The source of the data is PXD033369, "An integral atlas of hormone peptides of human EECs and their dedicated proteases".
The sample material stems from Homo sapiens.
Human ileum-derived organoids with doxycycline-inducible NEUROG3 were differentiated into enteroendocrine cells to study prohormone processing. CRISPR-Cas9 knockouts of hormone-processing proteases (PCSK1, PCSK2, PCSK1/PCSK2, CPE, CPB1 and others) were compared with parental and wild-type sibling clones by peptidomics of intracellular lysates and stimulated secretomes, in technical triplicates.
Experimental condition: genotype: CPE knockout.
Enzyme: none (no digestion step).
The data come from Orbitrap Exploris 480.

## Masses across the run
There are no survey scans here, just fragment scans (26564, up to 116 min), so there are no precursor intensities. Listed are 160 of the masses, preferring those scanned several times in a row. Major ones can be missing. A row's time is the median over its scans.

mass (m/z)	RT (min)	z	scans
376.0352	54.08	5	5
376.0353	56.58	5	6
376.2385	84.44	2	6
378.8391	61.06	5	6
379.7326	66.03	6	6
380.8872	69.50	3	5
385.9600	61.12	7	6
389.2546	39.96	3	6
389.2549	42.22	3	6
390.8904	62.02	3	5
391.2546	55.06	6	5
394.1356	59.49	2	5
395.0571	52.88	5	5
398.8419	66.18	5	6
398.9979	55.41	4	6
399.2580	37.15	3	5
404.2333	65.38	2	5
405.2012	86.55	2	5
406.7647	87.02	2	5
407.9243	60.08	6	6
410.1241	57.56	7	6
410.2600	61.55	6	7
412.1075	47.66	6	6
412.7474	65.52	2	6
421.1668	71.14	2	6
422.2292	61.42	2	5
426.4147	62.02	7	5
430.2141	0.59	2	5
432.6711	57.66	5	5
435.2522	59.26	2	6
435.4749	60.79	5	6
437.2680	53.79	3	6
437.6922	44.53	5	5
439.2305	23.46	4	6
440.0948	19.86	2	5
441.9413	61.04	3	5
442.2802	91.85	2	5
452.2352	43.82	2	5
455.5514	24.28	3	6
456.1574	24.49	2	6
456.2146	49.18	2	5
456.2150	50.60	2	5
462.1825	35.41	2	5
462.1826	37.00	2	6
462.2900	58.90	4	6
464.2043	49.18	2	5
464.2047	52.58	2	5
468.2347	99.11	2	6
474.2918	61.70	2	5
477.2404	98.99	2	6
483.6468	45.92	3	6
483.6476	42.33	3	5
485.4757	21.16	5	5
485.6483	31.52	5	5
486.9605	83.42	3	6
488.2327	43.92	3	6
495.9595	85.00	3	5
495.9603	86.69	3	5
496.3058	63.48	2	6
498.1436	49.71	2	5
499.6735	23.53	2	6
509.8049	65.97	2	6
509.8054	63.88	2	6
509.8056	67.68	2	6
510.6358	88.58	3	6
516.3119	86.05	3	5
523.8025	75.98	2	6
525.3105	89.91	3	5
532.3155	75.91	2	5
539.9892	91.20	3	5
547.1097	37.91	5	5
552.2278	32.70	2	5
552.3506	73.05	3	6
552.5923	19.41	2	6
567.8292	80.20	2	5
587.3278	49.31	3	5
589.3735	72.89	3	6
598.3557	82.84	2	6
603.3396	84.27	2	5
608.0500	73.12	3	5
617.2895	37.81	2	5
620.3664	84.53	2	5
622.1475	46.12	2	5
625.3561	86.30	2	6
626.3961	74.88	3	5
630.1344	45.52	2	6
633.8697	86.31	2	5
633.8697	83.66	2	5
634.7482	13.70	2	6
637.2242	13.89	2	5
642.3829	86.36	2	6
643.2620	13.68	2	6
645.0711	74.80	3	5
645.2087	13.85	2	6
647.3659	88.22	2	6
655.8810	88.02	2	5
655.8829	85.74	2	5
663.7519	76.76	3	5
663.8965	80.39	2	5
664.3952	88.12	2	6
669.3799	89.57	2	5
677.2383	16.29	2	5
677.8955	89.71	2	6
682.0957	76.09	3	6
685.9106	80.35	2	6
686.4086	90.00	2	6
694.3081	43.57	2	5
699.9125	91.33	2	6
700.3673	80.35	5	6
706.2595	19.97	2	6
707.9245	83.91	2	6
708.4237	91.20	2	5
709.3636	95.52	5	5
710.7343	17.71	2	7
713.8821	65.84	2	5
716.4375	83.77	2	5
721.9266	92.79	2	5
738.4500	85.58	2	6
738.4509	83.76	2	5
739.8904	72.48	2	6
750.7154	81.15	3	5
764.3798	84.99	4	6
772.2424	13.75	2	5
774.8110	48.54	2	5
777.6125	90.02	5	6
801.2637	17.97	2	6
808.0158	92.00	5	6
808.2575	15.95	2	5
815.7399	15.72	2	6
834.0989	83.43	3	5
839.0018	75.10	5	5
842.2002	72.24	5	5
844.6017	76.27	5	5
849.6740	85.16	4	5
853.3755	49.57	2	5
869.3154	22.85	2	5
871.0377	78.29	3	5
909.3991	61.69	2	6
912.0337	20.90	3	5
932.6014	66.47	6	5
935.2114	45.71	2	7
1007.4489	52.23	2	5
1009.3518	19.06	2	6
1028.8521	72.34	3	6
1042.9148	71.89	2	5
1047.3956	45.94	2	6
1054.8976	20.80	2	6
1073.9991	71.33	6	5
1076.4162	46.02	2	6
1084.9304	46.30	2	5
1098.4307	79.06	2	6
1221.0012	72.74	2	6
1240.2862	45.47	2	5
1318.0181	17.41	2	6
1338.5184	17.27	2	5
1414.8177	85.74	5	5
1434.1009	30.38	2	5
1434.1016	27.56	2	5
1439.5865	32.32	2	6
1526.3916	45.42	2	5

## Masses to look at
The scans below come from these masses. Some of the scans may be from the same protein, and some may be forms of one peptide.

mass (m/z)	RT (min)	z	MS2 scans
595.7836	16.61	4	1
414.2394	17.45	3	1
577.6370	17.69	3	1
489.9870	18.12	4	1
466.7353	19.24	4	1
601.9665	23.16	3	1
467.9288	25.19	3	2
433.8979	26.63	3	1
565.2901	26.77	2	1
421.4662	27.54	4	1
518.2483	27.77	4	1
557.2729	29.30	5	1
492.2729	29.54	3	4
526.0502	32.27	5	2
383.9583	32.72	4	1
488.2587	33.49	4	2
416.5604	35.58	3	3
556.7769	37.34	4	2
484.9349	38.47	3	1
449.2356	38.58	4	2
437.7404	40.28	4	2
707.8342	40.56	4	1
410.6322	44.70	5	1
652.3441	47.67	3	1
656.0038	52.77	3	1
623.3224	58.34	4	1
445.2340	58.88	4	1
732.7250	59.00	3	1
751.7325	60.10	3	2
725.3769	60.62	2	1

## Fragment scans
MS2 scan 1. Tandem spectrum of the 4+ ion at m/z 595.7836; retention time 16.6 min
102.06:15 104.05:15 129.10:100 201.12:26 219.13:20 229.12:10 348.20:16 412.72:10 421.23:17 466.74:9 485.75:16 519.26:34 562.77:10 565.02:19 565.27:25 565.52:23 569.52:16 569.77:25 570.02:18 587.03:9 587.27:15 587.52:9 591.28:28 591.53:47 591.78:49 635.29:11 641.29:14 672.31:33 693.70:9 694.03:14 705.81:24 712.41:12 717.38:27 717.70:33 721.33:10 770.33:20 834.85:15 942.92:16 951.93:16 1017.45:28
Peak identities: y2+ at 219.13, y9++ at 519.26, y11++ at 641.29, y12++ at 705.81, y13++ at 770.33, y14++ at 834.85, b6+ at 712.41, b7++ at 421.23, b8++ at 485.75, b11++ at 672.31, b16++ at 951.93, b17++ at 1017.45, b18+++ at 721.33, y2-H2O+ at 201.12, b6-NH3++ at 348.20, b7-NH3++ at 412.72, b16-H2O++ at 942.92, precursor-H2O++++ at 591.28, precursor-NH3++++ at 591.53, E immonium at 102.06, M immonium at 104.05, precursor-NH3++++ iso1 at 591.78
Proposed sequence: KRLEGQEEEEDNRDSSMKLS - strong

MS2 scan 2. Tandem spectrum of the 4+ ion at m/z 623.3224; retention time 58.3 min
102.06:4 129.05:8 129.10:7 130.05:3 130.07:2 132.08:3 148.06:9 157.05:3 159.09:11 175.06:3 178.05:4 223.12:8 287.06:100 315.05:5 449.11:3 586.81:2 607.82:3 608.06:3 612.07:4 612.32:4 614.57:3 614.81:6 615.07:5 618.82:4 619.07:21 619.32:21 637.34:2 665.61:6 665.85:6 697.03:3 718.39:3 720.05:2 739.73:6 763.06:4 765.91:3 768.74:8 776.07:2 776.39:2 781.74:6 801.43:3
Peak identities: y1+ at 148.06, y11++ at 637.34, y13++ at 765.91, y14++ at 801.43, y18+++ at 697.03, y19+++ at 739.73, y20+++ at 768.74, b11++ at 665.85, b18+++ at 720.05, b20+++ at 781.74, y1-H2O+ at 130.05, precursor-H2O++++ at 618.82, precursor-NH3++++ at 619.07, E immonium at 102.06, W immonium at 159.09, precursor-NH3++++ iso1 at 619.32
Proposed sequence: WSKMDQLAKELTAEKRLEGQE - strong

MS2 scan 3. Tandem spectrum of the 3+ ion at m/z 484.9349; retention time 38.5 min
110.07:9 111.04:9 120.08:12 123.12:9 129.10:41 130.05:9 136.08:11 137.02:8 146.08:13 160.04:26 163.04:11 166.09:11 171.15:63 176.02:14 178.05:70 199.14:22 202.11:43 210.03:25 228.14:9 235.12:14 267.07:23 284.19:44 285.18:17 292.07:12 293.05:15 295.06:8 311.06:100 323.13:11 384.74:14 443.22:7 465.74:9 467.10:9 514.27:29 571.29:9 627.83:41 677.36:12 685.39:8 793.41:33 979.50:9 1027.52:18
Peak identities: y7+ at 793.41, y8++ at 465.74, y9+ at 1027.52, y9++ at 514.27, y10++ at 571.29, y11++ at 627.83, y12++ at 677.36, b2+ at 199.14, y1-H2O+ at 130.05, a2+ at 171.15, H immonium at 110.07, Y immonium at 136.08
Proposed sequence: VVLNPHPSLGYKE - very strong

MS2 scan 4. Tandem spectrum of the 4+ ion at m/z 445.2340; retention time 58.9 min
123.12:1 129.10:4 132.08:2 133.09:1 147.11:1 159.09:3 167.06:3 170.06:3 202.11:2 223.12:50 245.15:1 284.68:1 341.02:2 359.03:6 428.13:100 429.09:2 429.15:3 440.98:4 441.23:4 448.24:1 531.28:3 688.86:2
Peak identities: y1+ at 147.11, y4+ at 448.24, y12++ at 688.86, y14+++ at 531.28, y1-H2O+ at 129.10, precursor-NH3++++ at 440.98, W immonium at 159.09, precursor-NH3++++ iso1 at 441.23
Proposed sequence: WSKMDQLAKELTAEK - strong

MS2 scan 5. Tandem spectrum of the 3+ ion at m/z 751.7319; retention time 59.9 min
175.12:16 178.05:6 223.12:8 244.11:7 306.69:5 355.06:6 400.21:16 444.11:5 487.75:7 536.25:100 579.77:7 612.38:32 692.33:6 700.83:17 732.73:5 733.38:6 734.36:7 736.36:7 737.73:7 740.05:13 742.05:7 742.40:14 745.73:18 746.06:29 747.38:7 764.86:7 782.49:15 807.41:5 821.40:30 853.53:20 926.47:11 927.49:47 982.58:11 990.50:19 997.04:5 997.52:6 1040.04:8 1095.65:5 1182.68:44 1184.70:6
Peak identities: y1+ at 175.12, y5+ at 612.38, y5++ at 306.69, y7+ at 782.49, y8+ at 853.53, y9+ at 982.58, y10+ at 1095.65, y11+ at 1182.68, y17++ at 927.49, b2+ at 244.11, b3+ at 400.21, b9++ at 536.25, b10++ at 579.77, b12++ at 700.83, b13++ at 736.36, b14++ at 764.86, b15++ at 821.40, b17++ at 926.47, b18++ at 990.50, b19++ at 1040.04, precursor-H2O+++ at 745.73, precursor-NH3+++ at 746.06
Proposed sequence: GWRPSSREDSLEAGLPLQVR - very strong

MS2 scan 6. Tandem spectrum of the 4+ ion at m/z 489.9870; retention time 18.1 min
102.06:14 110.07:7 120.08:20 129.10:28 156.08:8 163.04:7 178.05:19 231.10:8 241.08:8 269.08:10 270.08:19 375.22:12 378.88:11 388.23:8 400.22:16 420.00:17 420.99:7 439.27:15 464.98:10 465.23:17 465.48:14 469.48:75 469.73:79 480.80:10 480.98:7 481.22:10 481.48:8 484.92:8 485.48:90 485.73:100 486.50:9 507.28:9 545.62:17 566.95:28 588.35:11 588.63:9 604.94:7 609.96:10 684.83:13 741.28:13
Peak identities: y6++ at 375.22, y7++ at 439.27, y10+++ at 400.22, y14+++ at 566.95, y15+++ at 609.96, b2-H2O+ at 241.08, b6-H2O+ at 741.28, a1+ at 102.06, a2+ at 231.10, precursor-H2O++++ at 485.48, precursor-NH3++++ at 485.73, F immonium at 120.08
Proposed sequence: EEDNRDSSM(ox)KLSFRAR - strong

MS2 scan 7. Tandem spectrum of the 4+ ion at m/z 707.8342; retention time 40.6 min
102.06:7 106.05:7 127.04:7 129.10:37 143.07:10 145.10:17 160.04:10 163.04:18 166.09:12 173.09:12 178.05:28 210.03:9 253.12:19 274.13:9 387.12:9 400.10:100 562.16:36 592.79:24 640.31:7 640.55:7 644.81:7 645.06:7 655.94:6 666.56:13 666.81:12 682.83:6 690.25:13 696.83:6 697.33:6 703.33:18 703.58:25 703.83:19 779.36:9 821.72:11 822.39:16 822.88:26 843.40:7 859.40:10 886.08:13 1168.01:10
Peak identities: y1+ at 166.09, y2+ at 253.12, y10++ at 592.79, y22+++ at 886.08, b2+ at 173.09, b14++ at 822.88, b20++ at 1168.01, b22+++ at 859.40, a2+ at 145.10, precursor-H2O++++ at 703.33, precursor-NH3++++ at 703.58, E immonium at 102.06, precursor-NH3++++ iso1 at 703.83
Proposed sequence: TAEKRLEGQEEEEDNRDSSMKLSF - strong

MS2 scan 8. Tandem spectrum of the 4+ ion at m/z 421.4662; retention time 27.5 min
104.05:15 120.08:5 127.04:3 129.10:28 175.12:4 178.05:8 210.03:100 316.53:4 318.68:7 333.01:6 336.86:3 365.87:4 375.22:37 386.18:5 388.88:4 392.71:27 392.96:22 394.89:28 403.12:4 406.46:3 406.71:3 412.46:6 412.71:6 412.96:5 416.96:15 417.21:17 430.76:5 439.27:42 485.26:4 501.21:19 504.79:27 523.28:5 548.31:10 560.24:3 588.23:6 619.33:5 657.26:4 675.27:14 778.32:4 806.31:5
Peak identities: y1+ at 175.12, y5++ at 318.68, y6++ at 375.22, y7++ at 439.27, y8++ at 504.79, y8+++ at 336.86, y9++ at 548.31, y9+++ at 365.87, y10+++ at 394.89, y12+++ at 485.26, y13+++ at 523.28, y13++++ at 392.71, b3+ at 386.18, b4+ at 501.21, b5+ at 588.23, b6+ at 675.27, b7+ at 806.31, y5-NH3+ at 619.33, y7-NH3++ at 430.76, b6-H2O+ at 657.26, a5+ at 560.24, a7+ at 778.32, precursor-H2O++++ at 416.96, precursor-NH3++++ at 417.21, M immonium at 104.05, F immonium at 120.08, y13++++ iso1 at 392.96
Proposed sequence: DNRDSSMKLSFRAR - very strong

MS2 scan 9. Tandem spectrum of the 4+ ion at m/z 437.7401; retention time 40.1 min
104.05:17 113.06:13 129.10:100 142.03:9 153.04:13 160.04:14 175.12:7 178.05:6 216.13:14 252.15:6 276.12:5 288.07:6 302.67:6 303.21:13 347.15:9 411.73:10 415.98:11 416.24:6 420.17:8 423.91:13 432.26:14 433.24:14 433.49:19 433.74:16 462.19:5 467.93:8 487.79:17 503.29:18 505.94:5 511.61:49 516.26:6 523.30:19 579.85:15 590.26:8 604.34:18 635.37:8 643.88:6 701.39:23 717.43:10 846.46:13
Peak identities: y1+ at 175.12, y2+ at 303.21, y3+ at 432.26, y4+ at 503.29, y4++ at 252.15, y5+ at 604.34, y5++ at 302.67, y6+ at 717.43, y7+ at 846.46, y8++ at 487.79, y9++ at 523.30, y10++ at 579.85, y11++ at 643.88, y12++ at 701.39, y12+++ at 467.93, y13+++ at 511.61, y14++++ at 415.98, b2+ at 216.13, b5+ at 590.26, b9++ at 516.26, y11-NH3++ at 635.37, precursor-H2O++++ at 433.24, precursor-NH3++++ at 433.49, M immonium at 104.05, y14++++ iso1 at 416.24, precursor-NH3++++ iso1 at 433.74
Proposed sequence: SKMDQLAKELTAEKR - very strong

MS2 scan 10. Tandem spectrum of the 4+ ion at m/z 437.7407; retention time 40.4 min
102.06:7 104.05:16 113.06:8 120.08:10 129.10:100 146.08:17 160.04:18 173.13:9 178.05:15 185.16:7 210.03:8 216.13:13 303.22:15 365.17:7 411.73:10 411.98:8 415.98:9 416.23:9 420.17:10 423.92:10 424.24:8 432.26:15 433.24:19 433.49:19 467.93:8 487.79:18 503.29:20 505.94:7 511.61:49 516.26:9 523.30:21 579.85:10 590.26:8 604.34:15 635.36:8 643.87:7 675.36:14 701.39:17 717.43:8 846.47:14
Same precursor as scan 9 and at about the same time. Shared peaks include scan 9's y8++, y9++, y10++, y11++, y12++, y12+++, y13+++ and y14++++.
Peak identities: y2+ at 303.22, y3+ at 432.26, y4+ at 503.29, y5+ at 604.34, y6+ at 717.43, y7+ at 846.47, y8++ at 487.79, y9++ at 523.30, y10++ at 579.85, y11++ at 643.87, y12++ at 701.39, y12+++ at 467.93, y13+++ at 511.61, y14++++ at 415.98, b2+ at 216.13, b5+ at 590.26, b9++ at 516.26, y11-NH3++ at 635.36, precursor-H2O++++ at 433.24, precursor-NH3++++ at 433.49, E immonium at 102.06, M immonium at 104.05, y14++++ iso1 at 416.23
Proposed sequence: SKMDQLAKELTAEKR - very strong

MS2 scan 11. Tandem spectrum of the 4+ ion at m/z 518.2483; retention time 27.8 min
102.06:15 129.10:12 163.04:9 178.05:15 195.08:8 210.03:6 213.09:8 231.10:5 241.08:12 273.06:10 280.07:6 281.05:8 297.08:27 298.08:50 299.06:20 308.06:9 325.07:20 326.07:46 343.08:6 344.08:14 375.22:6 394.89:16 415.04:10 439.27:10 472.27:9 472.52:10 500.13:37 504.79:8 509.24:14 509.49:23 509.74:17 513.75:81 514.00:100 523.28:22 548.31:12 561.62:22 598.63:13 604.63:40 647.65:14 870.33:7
Against scan 8, the neutral mass is about 387.13 Da heavier. The peaks in common include scan 8's y6++, y7++, y8++, y9++, y10+++ and y13+++.
Peak identities: y6++ at 375.22, y7++ at 439.27, y8++ at 504.79, y9++ at 548.31, y10+++ at 394.89, y13+++ at 523.28, y14+++ at 561.62, y15+++ at 604.63, y16+++ at 647.65, b2-H2O+ at 241.08, b7-H2O+ at 870.33, a1+ at 102.06, a2+ at 231.10, precursor-H2O++++ at 513.75, precursor-NH3++++ at 514.00
Proposed sequence: EEEDNRDSSMKLSFRAR - very strong

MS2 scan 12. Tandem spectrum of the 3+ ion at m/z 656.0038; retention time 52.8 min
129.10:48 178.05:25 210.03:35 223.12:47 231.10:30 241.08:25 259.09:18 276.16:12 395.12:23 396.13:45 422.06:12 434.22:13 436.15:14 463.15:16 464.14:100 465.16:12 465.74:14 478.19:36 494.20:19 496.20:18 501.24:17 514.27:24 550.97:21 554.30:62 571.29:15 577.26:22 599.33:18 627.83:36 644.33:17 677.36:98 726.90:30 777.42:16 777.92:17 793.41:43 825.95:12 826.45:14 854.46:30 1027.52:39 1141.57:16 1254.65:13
Against scan 3, the neutral mass is about 513.21 Da heavier. Shared peaks include that scan's y7+, y8++, y9+, y9++, y10++, y11++ and y12++.
Peak identities: y2+ at 276.16, y7+ at 793.41, y8++ at 465.74, y9+ at 1027.52, y9++ at 514.27, y10+ at 1141.57, y10++ at 571.29, y11+ at 1254.65, y11++ at 627.83, y12++ at 677.36, y13++ at 726.90, y14++ at 777.42, y15++ at 825.95, y15+++ at 550.97, y16++ at 854.46, b2+ at 259.09, b2-H2O+ at 241.08, b5-H2O+ at 496.20, a2+ at 231.10, y14++ iso1 at 777.92, y15++ iso1 at 826.45
Proposed sequence: EEGPTVVLNPHPSLGYKE - very strong

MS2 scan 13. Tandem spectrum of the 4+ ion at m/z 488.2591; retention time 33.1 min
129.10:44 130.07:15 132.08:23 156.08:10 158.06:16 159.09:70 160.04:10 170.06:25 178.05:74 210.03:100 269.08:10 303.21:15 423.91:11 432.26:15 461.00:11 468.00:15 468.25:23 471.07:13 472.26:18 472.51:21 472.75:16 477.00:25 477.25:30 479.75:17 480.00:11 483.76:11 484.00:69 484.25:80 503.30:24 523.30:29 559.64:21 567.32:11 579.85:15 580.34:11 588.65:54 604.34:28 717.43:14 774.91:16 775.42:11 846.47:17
Relative to scan 10, the neutral mass is about 202.07 Da heavier. Shared peaks include scan 10's y2+, y3+, y4+, y5+, y6+, y7+, y9++ and y10++.
Peak identities: y2+ at 303.21, y3+ at 432.26, y4+ at 503.30, y5+ at 604.34, y6+ at 717.43, y7+ at 846.47, y9++ at 523.30, y10++ at 579.85, y13++ at 774.91, y14+++ at 559.64, y15+++ at 588.65, precursor-CH4SO++++ at 472.26, precursor-H2O++++ at 483.76, precursor-NH3++++ at 484.00, W immonium at 159.09, precursor-CH4SO++++ iso1 at 472.51, precursor-NH3++++ iso1 at 484.25
Proposed sequence: WSKM(ox)DQLAKELTAEKR - very strong

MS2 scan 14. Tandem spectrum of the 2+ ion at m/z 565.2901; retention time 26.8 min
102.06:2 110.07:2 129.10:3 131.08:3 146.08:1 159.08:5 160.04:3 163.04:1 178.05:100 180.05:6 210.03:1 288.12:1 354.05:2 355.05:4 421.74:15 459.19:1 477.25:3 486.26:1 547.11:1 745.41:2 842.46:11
Peak identities: y6+ at 745.41, y7+ at 842.46, y7++ at 421.74, y8++ at 486.26, b2+ at 159.08, b3+ at 288.12, y8-H2O++ at 477.25, a2+ at 131.08, E immonium at 102.06
Proposed sequence: SAEPGWQAKR - strong

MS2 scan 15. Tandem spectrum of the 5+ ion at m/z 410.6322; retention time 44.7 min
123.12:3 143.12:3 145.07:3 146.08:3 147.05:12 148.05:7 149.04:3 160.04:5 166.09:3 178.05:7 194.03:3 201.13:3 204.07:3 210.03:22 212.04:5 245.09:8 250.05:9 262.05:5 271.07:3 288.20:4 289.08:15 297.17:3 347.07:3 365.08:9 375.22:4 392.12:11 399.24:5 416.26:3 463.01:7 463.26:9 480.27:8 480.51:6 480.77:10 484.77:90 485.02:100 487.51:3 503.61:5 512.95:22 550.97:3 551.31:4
Peak identities: y2+ at 288.20, y3+ at 416.26, b2+ at 201.13, b14+++ at 512.95, y3-NH3+ at 399.24
Proposed sequence: LSFRARAYGFRGPGPQLR - weak

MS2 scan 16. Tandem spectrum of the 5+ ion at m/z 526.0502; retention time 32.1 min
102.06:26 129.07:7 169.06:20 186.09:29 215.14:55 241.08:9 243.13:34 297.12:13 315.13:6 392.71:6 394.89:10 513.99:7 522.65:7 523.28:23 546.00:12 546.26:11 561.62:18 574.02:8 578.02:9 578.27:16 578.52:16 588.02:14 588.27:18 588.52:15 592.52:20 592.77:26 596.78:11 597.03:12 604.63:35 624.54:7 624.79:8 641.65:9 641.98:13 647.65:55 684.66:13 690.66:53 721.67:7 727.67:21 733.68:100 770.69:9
Relative to scan 11, this peptide measures about 556.25 Da heavier. Shared peaks include that scan's y10+++, y13+++, y14+++, y15+++ and y16+++.
Peak identities: y10+++ at 394.89, y13+++ at 523.28, y14+++ at 561.62, y15+++ at 604.63, y16+++ at 647.65, y17+++ at 690.66, y18+++ at 733.68, b2+ at 243.13, a2+ at 215.14, precursor-NH3^5 at 522.65, int GQ at 186.09, int EGQ-H2O at 297.12, int EGQ at 315.13, E immonium at 102.06
Proposed sequence: LEGQEEEEDNRDSSMKLSFRAR - strong

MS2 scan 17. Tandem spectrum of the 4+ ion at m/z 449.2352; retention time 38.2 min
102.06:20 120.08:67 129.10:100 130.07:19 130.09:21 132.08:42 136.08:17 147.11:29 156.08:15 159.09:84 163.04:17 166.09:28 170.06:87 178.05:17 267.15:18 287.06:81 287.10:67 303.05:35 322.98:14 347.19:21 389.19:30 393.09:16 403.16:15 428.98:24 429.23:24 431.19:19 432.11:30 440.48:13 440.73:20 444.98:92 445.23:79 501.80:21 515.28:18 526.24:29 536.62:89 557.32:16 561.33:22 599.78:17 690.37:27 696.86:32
Compared with scan 4, this peptide measures about 16.00 Da heavier. Recurring here: scan 4's y1+. Moved by the same mass, divided by the ion's charge: that scan's y12++ to 696.86, y14+++ to 536.62.
Peak identities: y1+ at 147.11, y3+ at 347.19, y5+ at 561.33, y6+ at 690.37, y9++ at 501.80, y12++ at 696.86, y14+++ at 536.62, y1-H2O+ at 129.10, y1-NH3+ at 130.09, y10-NH3++ at 557.32, precursor-NH3++++ at 444.98, E immonium at 102.06, W immonium at 159.09, precursor-NH3++++ iso1 at 445.23
Proposed sequence: WSKM(ox)DQLAKELTAEK - very strong

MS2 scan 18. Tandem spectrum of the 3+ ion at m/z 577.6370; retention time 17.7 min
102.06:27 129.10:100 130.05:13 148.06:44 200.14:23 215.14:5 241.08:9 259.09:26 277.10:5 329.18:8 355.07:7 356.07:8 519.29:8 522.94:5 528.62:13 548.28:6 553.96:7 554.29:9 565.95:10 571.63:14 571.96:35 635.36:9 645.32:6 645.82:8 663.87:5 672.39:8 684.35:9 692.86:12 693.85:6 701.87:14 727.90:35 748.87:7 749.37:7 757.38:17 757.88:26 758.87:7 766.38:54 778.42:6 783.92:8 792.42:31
Peak identities: y1+ at 148.06, y2+ at 277.10, y11++ at 645.32, y12++ at 701.87, y13++ at 766.38, y14+++ at 553.96, b2+ at 200.14, b3+ at 329.18, b11++ at 635.36, b12++ at 663.87, b13++ at 727.90, b14++ at 792.42, y1-H2O+ at 130.05, y2-H2O+ at 259.09, y12-H2O++ at 692.86, y13-H2O++ at 757.38, y13-NH3++ at 757.88, precursor-H2O+++ at 571.63, precursor-NH3+++ at 571.96, int LT at 215.14, E immonium at 102.06, y14+++ iso1 at 554.29, y11++ iso1 at 645.82
Proposed sequence: AKELTAEKRLEGQEE - very strong

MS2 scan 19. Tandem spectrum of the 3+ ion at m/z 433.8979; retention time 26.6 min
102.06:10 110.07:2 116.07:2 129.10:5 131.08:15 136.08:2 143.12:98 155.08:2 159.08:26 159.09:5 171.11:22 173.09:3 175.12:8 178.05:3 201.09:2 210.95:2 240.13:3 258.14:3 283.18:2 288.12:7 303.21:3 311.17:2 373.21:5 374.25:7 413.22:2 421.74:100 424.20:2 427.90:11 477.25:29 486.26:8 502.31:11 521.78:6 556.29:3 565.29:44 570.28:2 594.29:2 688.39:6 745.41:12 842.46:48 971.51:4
Relative to scan 14, the neutral mass is about 170.11 Da heavier. The peaks in common include scan 14's y6+, y7+, y7++ and y8++.
Peak identities: y1+ at 175.12, y2+ at 303.21, y3+ at 374.25, y4+ at 502.31, y5+ at 688.39, y6+ at 745.41, y6++ at 373.21, y7+ at 842.46, y7++ at 421.74, y8+ at 971.51, y8++ at 486.26, y9++ at 521.78, y10++ at 565.29, b2+ at 171.11, b3+ at 258.14, y7-NH3++ at 413.22, y8-H2O++ at 477.25, y10-H2O++ at 556.29, b3-H2O+ at 240.13, b4-H2O+ at 311.17, b7-H2O+ at 594.29, a2+ at 143.12, precursor-H2O+++ at 427.90, int SA-CO at 131.08, int PG at 155.08, int SA at 159.08, int AE-CO at 173.09, int AE at 201.09, int SAE at 288.12, E immonium at 102.06, W immonium at 159.09
Proposed sequence: GLSAEPGWQAKR - very strong

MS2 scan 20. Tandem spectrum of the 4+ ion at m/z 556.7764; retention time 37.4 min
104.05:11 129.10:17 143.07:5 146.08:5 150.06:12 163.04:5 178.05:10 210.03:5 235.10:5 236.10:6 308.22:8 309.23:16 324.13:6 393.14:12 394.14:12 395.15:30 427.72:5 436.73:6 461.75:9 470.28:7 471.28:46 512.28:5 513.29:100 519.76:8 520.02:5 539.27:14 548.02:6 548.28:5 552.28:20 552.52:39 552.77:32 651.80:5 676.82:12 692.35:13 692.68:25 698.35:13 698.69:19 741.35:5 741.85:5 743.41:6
Peak identities: y1+ at 150.06, y7++ at 461.75, y10++ at 676.82, y11++ at 741.35, b6+ at 743.41, b7++ at 436.73, b10++ at 651.80, b16+++ at 692.35, b7-H2O++ at 427.72, precursor-H2O++++ at 552.28, precursor-NH3++++ at 552.52, M immonium at 104.05, precursor-NH3++++ iso1 at 552.77, b16+++ iso1 at 692.68, y11++ iso1 at 741.85
Proposed sequence: EERLSKEWEDSKRWSKM - strong

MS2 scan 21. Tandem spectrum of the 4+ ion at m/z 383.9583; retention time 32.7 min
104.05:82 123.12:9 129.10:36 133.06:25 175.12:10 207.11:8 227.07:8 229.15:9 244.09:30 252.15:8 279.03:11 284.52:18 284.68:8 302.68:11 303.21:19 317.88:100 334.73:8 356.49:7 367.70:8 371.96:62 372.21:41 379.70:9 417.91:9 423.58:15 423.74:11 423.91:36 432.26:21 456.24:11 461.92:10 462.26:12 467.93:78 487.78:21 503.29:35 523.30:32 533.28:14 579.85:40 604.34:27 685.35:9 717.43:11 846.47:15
Against scan 9, this peptide measures about 215.13 Da lighter. Recurring here: scan 9's y5+, y5++, y6+, y7+, y8++, y9++, y10++ and y12+++.
Peak identities: y1+ at 175.12, y2+ at 303.21, y3+ at 432.26, y4+ at 503.29, y4++ at 252.15, y5+ at 604.34, y5++ at 302.68, y6+ at 717.43, y7+ at 846.47, y7++ at 423.74, y8++ at 487.78, y9++ at 523.30, y10++ at 579.85, y12+++ at 467.93, b8-H2O++ at 456.24, precursor-NH3++++ at 379.70, int DQ at 244.09, M immonium at 104.05
Proposed sequence: MDQLAKELTAEKR - very strong

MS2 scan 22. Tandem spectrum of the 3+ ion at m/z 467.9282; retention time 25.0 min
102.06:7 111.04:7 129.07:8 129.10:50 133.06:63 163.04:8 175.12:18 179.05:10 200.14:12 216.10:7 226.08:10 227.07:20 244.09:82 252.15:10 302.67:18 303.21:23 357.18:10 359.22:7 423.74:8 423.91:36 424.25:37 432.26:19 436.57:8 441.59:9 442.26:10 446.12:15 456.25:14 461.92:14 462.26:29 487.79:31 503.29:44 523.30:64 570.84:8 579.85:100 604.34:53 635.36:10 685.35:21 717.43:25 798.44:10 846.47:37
Compared with scan 21, this peptide measures about 131.04 Da lighter. The peaks in common include that scan's y5+, y5++, y6+, y7+, y7++, y8++, y9++ and y10++.
Peak identities: y1+ at 175.12, y2+ at 303.21, y3+ at 432.26, y4+ at 503.29, y4++ at 252.15, y5+ at 604.34, y5++ at 302.67, y6+ at 717.43, y6++ at 359.22, y7+ at 846.47, y7++ at 423.74, y8++ at 487.79, y9++ at 523.30, y10++ at 579.85, b2+ at 244.09, b3+ at 357.18, b6+ at 685.35, b7+ at 798.44, y10-H2O++ at 570.84, y11-NH3++ at 635.36, b2-H2O+ at 226.08, b2-NH3+ at 227.07, a2+ at 216.10, precursor-H2O+++ at 461.92, precursor-NH3+++ at 462.26, int AK at 200.14, int LAKE at 442.26, E immonium at 102.06
Proposed sequence: DQLAKELTAEKR - very strong

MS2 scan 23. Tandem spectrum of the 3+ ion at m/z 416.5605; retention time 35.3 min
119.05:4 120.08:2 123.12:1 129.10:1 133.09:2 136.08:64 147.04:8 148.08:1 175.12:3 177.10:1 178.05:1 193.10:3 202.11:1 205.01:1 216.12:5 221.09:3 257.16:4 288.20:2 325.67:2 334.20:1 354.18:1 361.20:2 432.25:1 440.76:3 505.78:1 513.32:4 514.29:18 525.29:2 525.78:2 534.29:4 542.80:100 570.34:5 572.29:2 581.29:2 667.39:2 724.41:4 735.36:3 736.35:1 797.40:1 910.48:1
Peak identities: y1+ at 175.12, y2+ at 288.20, y4+ at 513.32, y4++ at 257.16, y5+ at 570.34, y6+ at 667.39, y6++ at 334.20, y7+ at 724.41, y8++ at 440.76, y9++ at 514.29, y10++ at 542.80, b2+ at 221.09, b5+ at 581.29, b7+ at 735.36, y8-NH3++ at 432.25, y9-NH3++ at 505.78, y10-NH3++ at 534.29, a2+ at 193.10, int GFR at 361.20, F immonium at 120.08, Y immonium at 136.08
Proposed sequence: YGFRGPGPQLR - very strong

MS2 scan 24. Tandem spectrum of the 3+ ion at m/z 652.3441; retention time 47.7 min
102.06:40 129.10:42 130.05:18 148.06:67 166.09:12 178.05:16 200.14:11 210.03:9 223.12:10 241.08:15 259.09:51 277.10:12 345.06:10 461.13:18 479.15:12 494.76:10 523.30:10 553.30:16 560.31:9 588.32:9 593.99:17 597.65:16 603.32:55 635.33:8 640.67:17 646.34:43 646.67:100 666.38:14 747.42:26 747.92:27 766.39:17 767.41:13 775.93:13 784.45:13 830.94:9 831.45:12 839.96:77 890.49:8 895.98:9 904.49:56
Relative to scan 18, the neutral mass is about 224.12 Da heavier. Shared peaks include that scan's y1+, y2+ and y13++. Moved by the same mass, divided by the ion's charge: that scan's b3+ to 553.30 (b5+ here), b11++ to 747.42 (b13++ here), b12++ to 775.93 (b14++ here), b13++ to 839.96 (b15++ here), b14++ to 904.49 (b16++ here).
Peak identities: y1+ at 148.06, y2+ at 277.10, y8++ at 494.76, y13++ at 766.39, b5+ at 553.30, b6+ at 666.38, b13++ at 747.42, b14++ at 775.93, b15++ at 839.96, b16++ at 904.49, y1-H2O+ at 130.05, y2-H2O+ at 259.09, b15-NH3++ at 831.45, b16-NH3++ at 895.98, precursor-H2O+++ at 646.34, precursor-NH3+++ at 646.67, int AK at 200.14, E immonium at 102.06, b13++ iso1 at 747.92
Proposed sequence: (pyro)-QLAKELTAEKRLEGQEE - very strong

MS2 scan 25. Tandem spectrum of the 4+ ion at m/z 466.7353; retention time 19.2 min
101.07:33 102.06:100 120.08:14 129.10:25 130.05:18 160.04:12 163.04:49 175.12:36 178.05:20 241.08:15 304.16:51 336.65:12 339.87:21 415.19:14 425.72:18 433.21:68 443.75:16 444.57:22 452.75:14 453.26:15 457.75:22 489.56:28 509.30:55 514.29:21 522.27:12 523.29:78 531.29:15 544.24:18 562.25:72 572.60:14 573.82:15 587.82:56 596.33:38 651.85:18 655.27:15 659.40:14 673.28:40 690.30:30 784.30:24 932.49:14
Peak identities: y1+ at 175.12, y2+ at 304.16, y3+ at 433.21, y4+ at 562.25, y5+ at 690.30, b6+ at 659.40, b9+ at 932.49, b10++ at 523.29, b11++ at 587.82, b12++ at 651.85, y3-H2O+ at 415.19, y4-H2O+ at 544.24, y5-NH3+ at 673.28, y5-H2O++ at 336.65, b9-H2O++ at 457.75, Q immonium at 101.07, E immonium at 102.06, F immonium at 120.08
Proposed sequence: LFRGGKSGELEQEEER - very strong

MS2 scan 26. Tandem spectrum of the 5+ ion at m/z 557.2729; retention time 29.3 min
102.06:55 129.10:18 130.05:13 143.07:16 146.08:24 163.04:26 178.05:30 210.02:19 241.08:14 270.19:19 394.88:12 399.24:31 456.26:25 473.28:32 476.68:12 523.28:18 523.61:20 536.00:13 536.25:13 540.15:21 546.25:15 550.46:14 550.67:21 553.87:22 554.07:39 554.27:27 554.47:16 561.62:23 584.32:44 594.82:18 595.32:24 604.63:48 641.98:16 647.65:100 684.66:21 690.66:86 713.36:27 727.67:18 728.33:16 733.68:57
Against scan 16, the neutral mass is about 156.11 Da heavier. Recurring here: scan 16's y10+++, y13+++, y14+++, y15+++, y16+++, y17+++ and y18+++.
Peak identities: y10+++ at 394.88, y13+++ at 523.28, y14+++ at 561.62, y15+++ at 604.63, y16+++ at 647.65, y17+++ at 690.66, y18+++ at 733.68, b2+ at 270.19, b3+ at 399.24, b4+ at 456.26, b5+ at 584.32, b6+ at 713.36, E immonium at 102.06, y13+++ iso1 at 523.61
Proposed sequence: RLEGQEEEEDNRDSSMKLSFRAR - strong

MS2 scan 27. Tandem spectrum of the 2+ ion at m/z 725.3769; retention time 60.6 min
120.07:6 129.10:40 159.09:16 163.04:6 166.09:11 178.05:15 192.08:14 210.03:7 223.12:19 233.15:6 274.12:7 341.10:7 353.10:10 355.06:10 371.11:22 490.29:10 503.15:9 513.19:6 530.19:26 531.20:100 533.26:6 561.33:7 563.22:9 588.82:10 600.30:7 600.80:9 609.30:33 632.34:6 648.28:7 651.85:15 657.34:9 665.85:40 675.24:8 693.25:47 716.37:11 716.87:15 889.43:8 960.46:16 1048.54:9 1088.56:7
Peak identities: y1+ at 120.07, y2+ at 233.15, y4+ at 490.29, y5+ at 561.33, y9+ at 1048.54, y10++ at 588.82, y11++ at 632.34, b2+ at 274.12, b4+ at 533.26, b5+ at 648.28, b7+ at 889.43, b8+ at 960.46, b9+ at 1088.56, b10++ at 609.30, b11++ at 665.85, b10-H2O++ at 600.30, b10-NH3++ at 600.80, b11-NH3++ at 657.34, precursor-H2O++ at 716.37, precursor-NH3++ at 716.87, W immonium at 159.09
Proposed sequence: WSKMDQLAKELT - very strong

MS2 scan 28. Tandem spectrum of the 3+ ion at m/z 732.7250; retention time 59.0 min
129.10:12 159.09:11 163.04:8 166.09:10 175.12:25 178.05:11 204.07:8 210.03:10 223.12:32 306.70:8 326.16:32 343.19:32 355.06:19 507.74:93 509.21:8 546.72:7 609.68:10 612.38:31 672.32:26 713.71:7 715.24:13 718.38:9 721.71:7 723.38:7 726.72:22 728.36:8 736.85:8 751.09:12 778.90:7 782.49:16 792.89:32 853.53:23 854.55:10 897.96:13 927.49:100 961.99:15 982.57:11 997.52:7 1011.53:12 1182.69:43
Compared with scan 5, the neutral mass is about 57.02 Da lighter. Shared peaks include that scan's y1+, y5+, y5++, y7+, y8+, y9+, y11+ and y17++. Moved by the same mass, divided by the ion's charge: that scan's b3+ to 343.19 (b2+ here), b9++ to 507.74 (b8++ here), b12++ to 672.32 (b11++ here), b15++ to 792.89 (b14++ here), b17++ to 897.96 (b16++ here).
Peak identities: y1+ at 175.12, y5+ at 612.38, y5++ at 306.70, y7+ at 782.49, y8+ at 853.53, y9+ at 982.57, y11+ at 1182.69, y17++ at 927.49, b2+ at 343.19, b8++ at 507.74, b11++ at 672.32, b14++ at 792.89, b16++ at 897.96, b17++ at 961.99, b18++ at 1011.53, b2-NH3+ at 326.16, precursor-H2O+++ at 726.72, W immonium at 159.09
Proposed sequence: WRPSSREDSLEAGLPLQVR - very strong

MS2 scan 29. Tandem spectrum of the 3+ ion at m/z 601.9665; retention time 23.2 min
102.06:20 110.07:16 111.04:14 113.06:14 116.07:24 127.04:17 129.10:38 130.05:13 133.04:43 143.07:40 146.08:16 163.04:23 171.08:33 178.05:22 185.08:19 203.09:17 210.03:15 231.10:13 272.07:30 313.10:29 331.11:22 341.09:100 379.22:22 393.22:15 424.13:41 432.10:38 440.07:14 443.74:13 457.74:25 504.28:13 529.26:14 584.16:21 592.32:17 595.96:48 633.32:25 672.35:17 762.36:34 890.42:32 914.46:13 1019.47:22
Peak identities: y4+ at 504.28, y5+ at 633.32, y6+ at 762.36, y7+ at 890.42, y8+ at 1019.47, b7+ at 672.35, b8++ at 393.22, b9+ at 914.46, b9++ at 457.74, precursor-H2O+++ at 595.96, E immonium at 102.06
Proposed sequence: RGGKSGELEQEEERLS - strong

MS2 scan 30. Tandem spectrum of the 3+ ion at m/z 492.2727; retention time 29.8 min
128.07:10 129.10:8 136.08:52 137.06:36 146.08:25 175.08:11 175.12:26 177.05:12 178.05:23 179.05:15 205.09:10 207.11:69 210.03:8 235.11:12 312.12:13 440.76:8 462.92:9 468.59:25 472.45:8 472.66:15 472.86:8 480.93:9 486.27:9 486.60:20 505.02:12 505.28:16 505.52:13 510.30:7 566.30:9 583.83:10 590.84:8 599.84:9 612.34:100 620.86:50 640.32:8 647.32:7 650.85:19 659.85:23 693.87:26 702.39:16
Peak identities: y1+ at 175.12, y8++ at 440.76, y11++ at 620.86, y12++ at 702.39, y12+++ at 468.59, b2+ at 235.11, b12++ at 650.85, y9-NH3++ at 510.30, y10-NH3++ at 583.83, y11-NH3++ at 612.34, y12-NH3++ at 693.87, a2+ at 207.11, precursor-H2O+++ at 486.27, precursor-NH3+++ at 486.60, Y immonium at 136.08
Proposed sequence: AYGFRGPGPQLRR - strong

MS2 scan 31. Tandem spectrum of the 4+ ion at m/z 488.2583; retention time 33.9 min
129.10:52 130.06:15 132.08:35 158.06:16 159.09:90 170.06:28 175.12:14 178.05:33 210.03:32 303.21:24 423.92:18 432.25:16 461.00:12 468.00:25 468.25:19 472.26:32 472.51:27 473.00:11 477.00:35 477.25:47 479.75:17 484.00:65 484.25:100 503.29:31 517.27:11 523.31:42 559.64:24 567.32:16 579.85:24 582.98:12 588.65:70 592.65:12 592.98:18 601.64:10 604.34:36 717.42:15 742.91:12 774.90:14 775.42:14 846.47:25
Same precursor as scan 13. Shared peaks include that scan's y5+, y6+, y7+, y9++, y10++, y13++, y14+++ and y15+++.
Peak identities: y1+ at 175.12, y2+ at 303.21, y3+ at 432.25, y4+ at 503.29, y5+ at 604.34, y6+ at 717.42, y7+ at 846.47, y9++ at 523.31, y10++ at 579.85, y13++ at 774.90, y14+++ at 559.64, y15+++ at 588.65, y13-CH4SO++ at 742.91, precursor-CH4SO++++ at 472.26, precursor-NH3++++ at 484.00, W immonium at 159.09, precursor-CH4SO++++ iso1 at 472.51, precursor-NH3++++ iso1 at 484.25
Proposed sequence: WSKM(ox)DQLAKELTAEKR - very strong

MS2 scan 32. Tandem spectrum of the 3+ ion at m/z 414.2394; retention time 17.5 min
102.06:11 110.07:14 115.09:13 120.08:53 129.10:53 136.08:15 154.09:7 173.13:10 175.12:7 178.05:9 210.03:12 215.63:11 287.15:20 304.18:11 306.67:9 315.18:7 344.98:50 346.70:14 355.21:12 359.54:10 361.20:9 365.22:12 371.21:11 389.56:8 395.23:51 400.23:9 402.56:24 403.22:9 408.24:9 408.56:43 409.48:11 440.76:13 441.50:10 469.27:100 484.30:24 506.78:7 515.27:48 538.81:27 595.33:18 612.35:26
Peak identities: y8++ at 440.76, y9++ at 469.27, y10+++ at 365.22, b2+ at 304.18, b3+ at 361.20, b5+ at 515.27, b6++ at 306.67, y3-NH3+ at 371.21, y4-NH3+ at 484.30, y6-NH3++ at 355.21, y10-NH3++ at 538.81, b2-NH3+ at 287.15, precursor-H2O+++ at 408.24, precursor-NH3+++ at 408.56, F immonium at 120.08
Proposed sequence: FRGPGPQLRRG - strong

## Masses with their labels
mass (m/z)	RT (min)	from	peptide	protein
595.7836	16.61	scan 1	KRLEGQEEEEDNRDSSMKLS	CHGA
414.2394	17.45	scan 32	FRGPGPQLRRG	CHGA
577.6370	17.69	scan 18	AKELTAEKRLEGQEE	CHGA
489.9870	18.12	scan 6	EEDNRDSSM(ox)KLSFRAR	CHGA
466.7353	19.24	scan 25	LFRGGKSGELEQEEER	CHGA
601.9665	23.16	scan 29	RGGKSGELEQEEERLS	CHGA
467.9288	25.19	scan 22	DQLAKELTAEKR	CHGA
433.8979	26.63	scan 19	GLSAEPGWQAKR	CHGA
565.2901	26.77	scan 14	SAEPGWQAKR	CHGA
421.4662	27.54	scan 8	DNRDSSMKLSFRAR	CHGA
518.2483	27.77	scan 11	EEEDNRDSSMKLSFRAR	CHGA
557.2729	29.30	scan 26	RLEGQEEEEDNRDSSMKLSFRAR	CHGA
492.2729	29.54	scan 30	AYGFRGPGPQLRR	CHGA
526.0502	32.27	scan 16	LEGQEEEEDNRDSSMKLSFRAR	CHGA
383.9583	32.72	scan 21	MDQLAKELTAEKR	CHGA
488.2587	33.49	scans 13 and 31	WSKM(ox)DQLAKELTAEKR	CHGA
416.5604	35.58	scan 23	YGFRGPGPQLR	CHGA
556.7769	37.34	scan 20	EERLSKEWEDSKRWSKM	CHGA
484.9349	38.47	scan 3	VVLNPHPSLGYKE	CHGA
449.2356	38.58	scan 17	WSKM(ox)DQLAKELTAEK	CHGA
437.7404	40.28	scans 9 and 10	SKMDQLAKELTAEKR	CHGA
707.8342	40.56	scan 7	TAEKRLEGQEEEEDNRDSSMKLSF	CHGA
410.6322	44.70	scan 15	LSFRARAYGFRGPGPQLR (uncertain)	CHGA, if the peptide is right
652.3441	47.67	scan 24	(pyro)-QLAKELTAEKRLEGQEE	CHGA
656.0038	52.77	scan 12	EEGPTVVLNPHPSLGYKE	CHGA
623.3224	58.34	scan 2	WSKMDQLAKELTAEKRLEGQE	CHGA
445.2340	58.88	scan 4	WSKMDQLAKELTAEK	CHGA
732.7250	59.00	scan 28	WRPSSREDSLEAGLPLQVR	CHGA
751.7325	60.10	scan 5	GWRPSSREDSLEAGLPLQVR	CHGA
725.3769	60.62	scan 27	WSKMDQLAKELT	CHGA

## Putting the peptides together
- Scans 1, 2, 3, 4, 5, 6, 7, 8, 9, 10, 11, 12, 13, 14, 16, 17, 18, 19, 20, 21, 22, 23, 24, 25, 26, 27, 28, 29, 30, 31 and 32: 28 peptides of Chromogranin-A (CHGA, P10645). These scans cover residues 216-227, 247-264 and 316-412 of its 457 residues. Scan 15 may belong here too.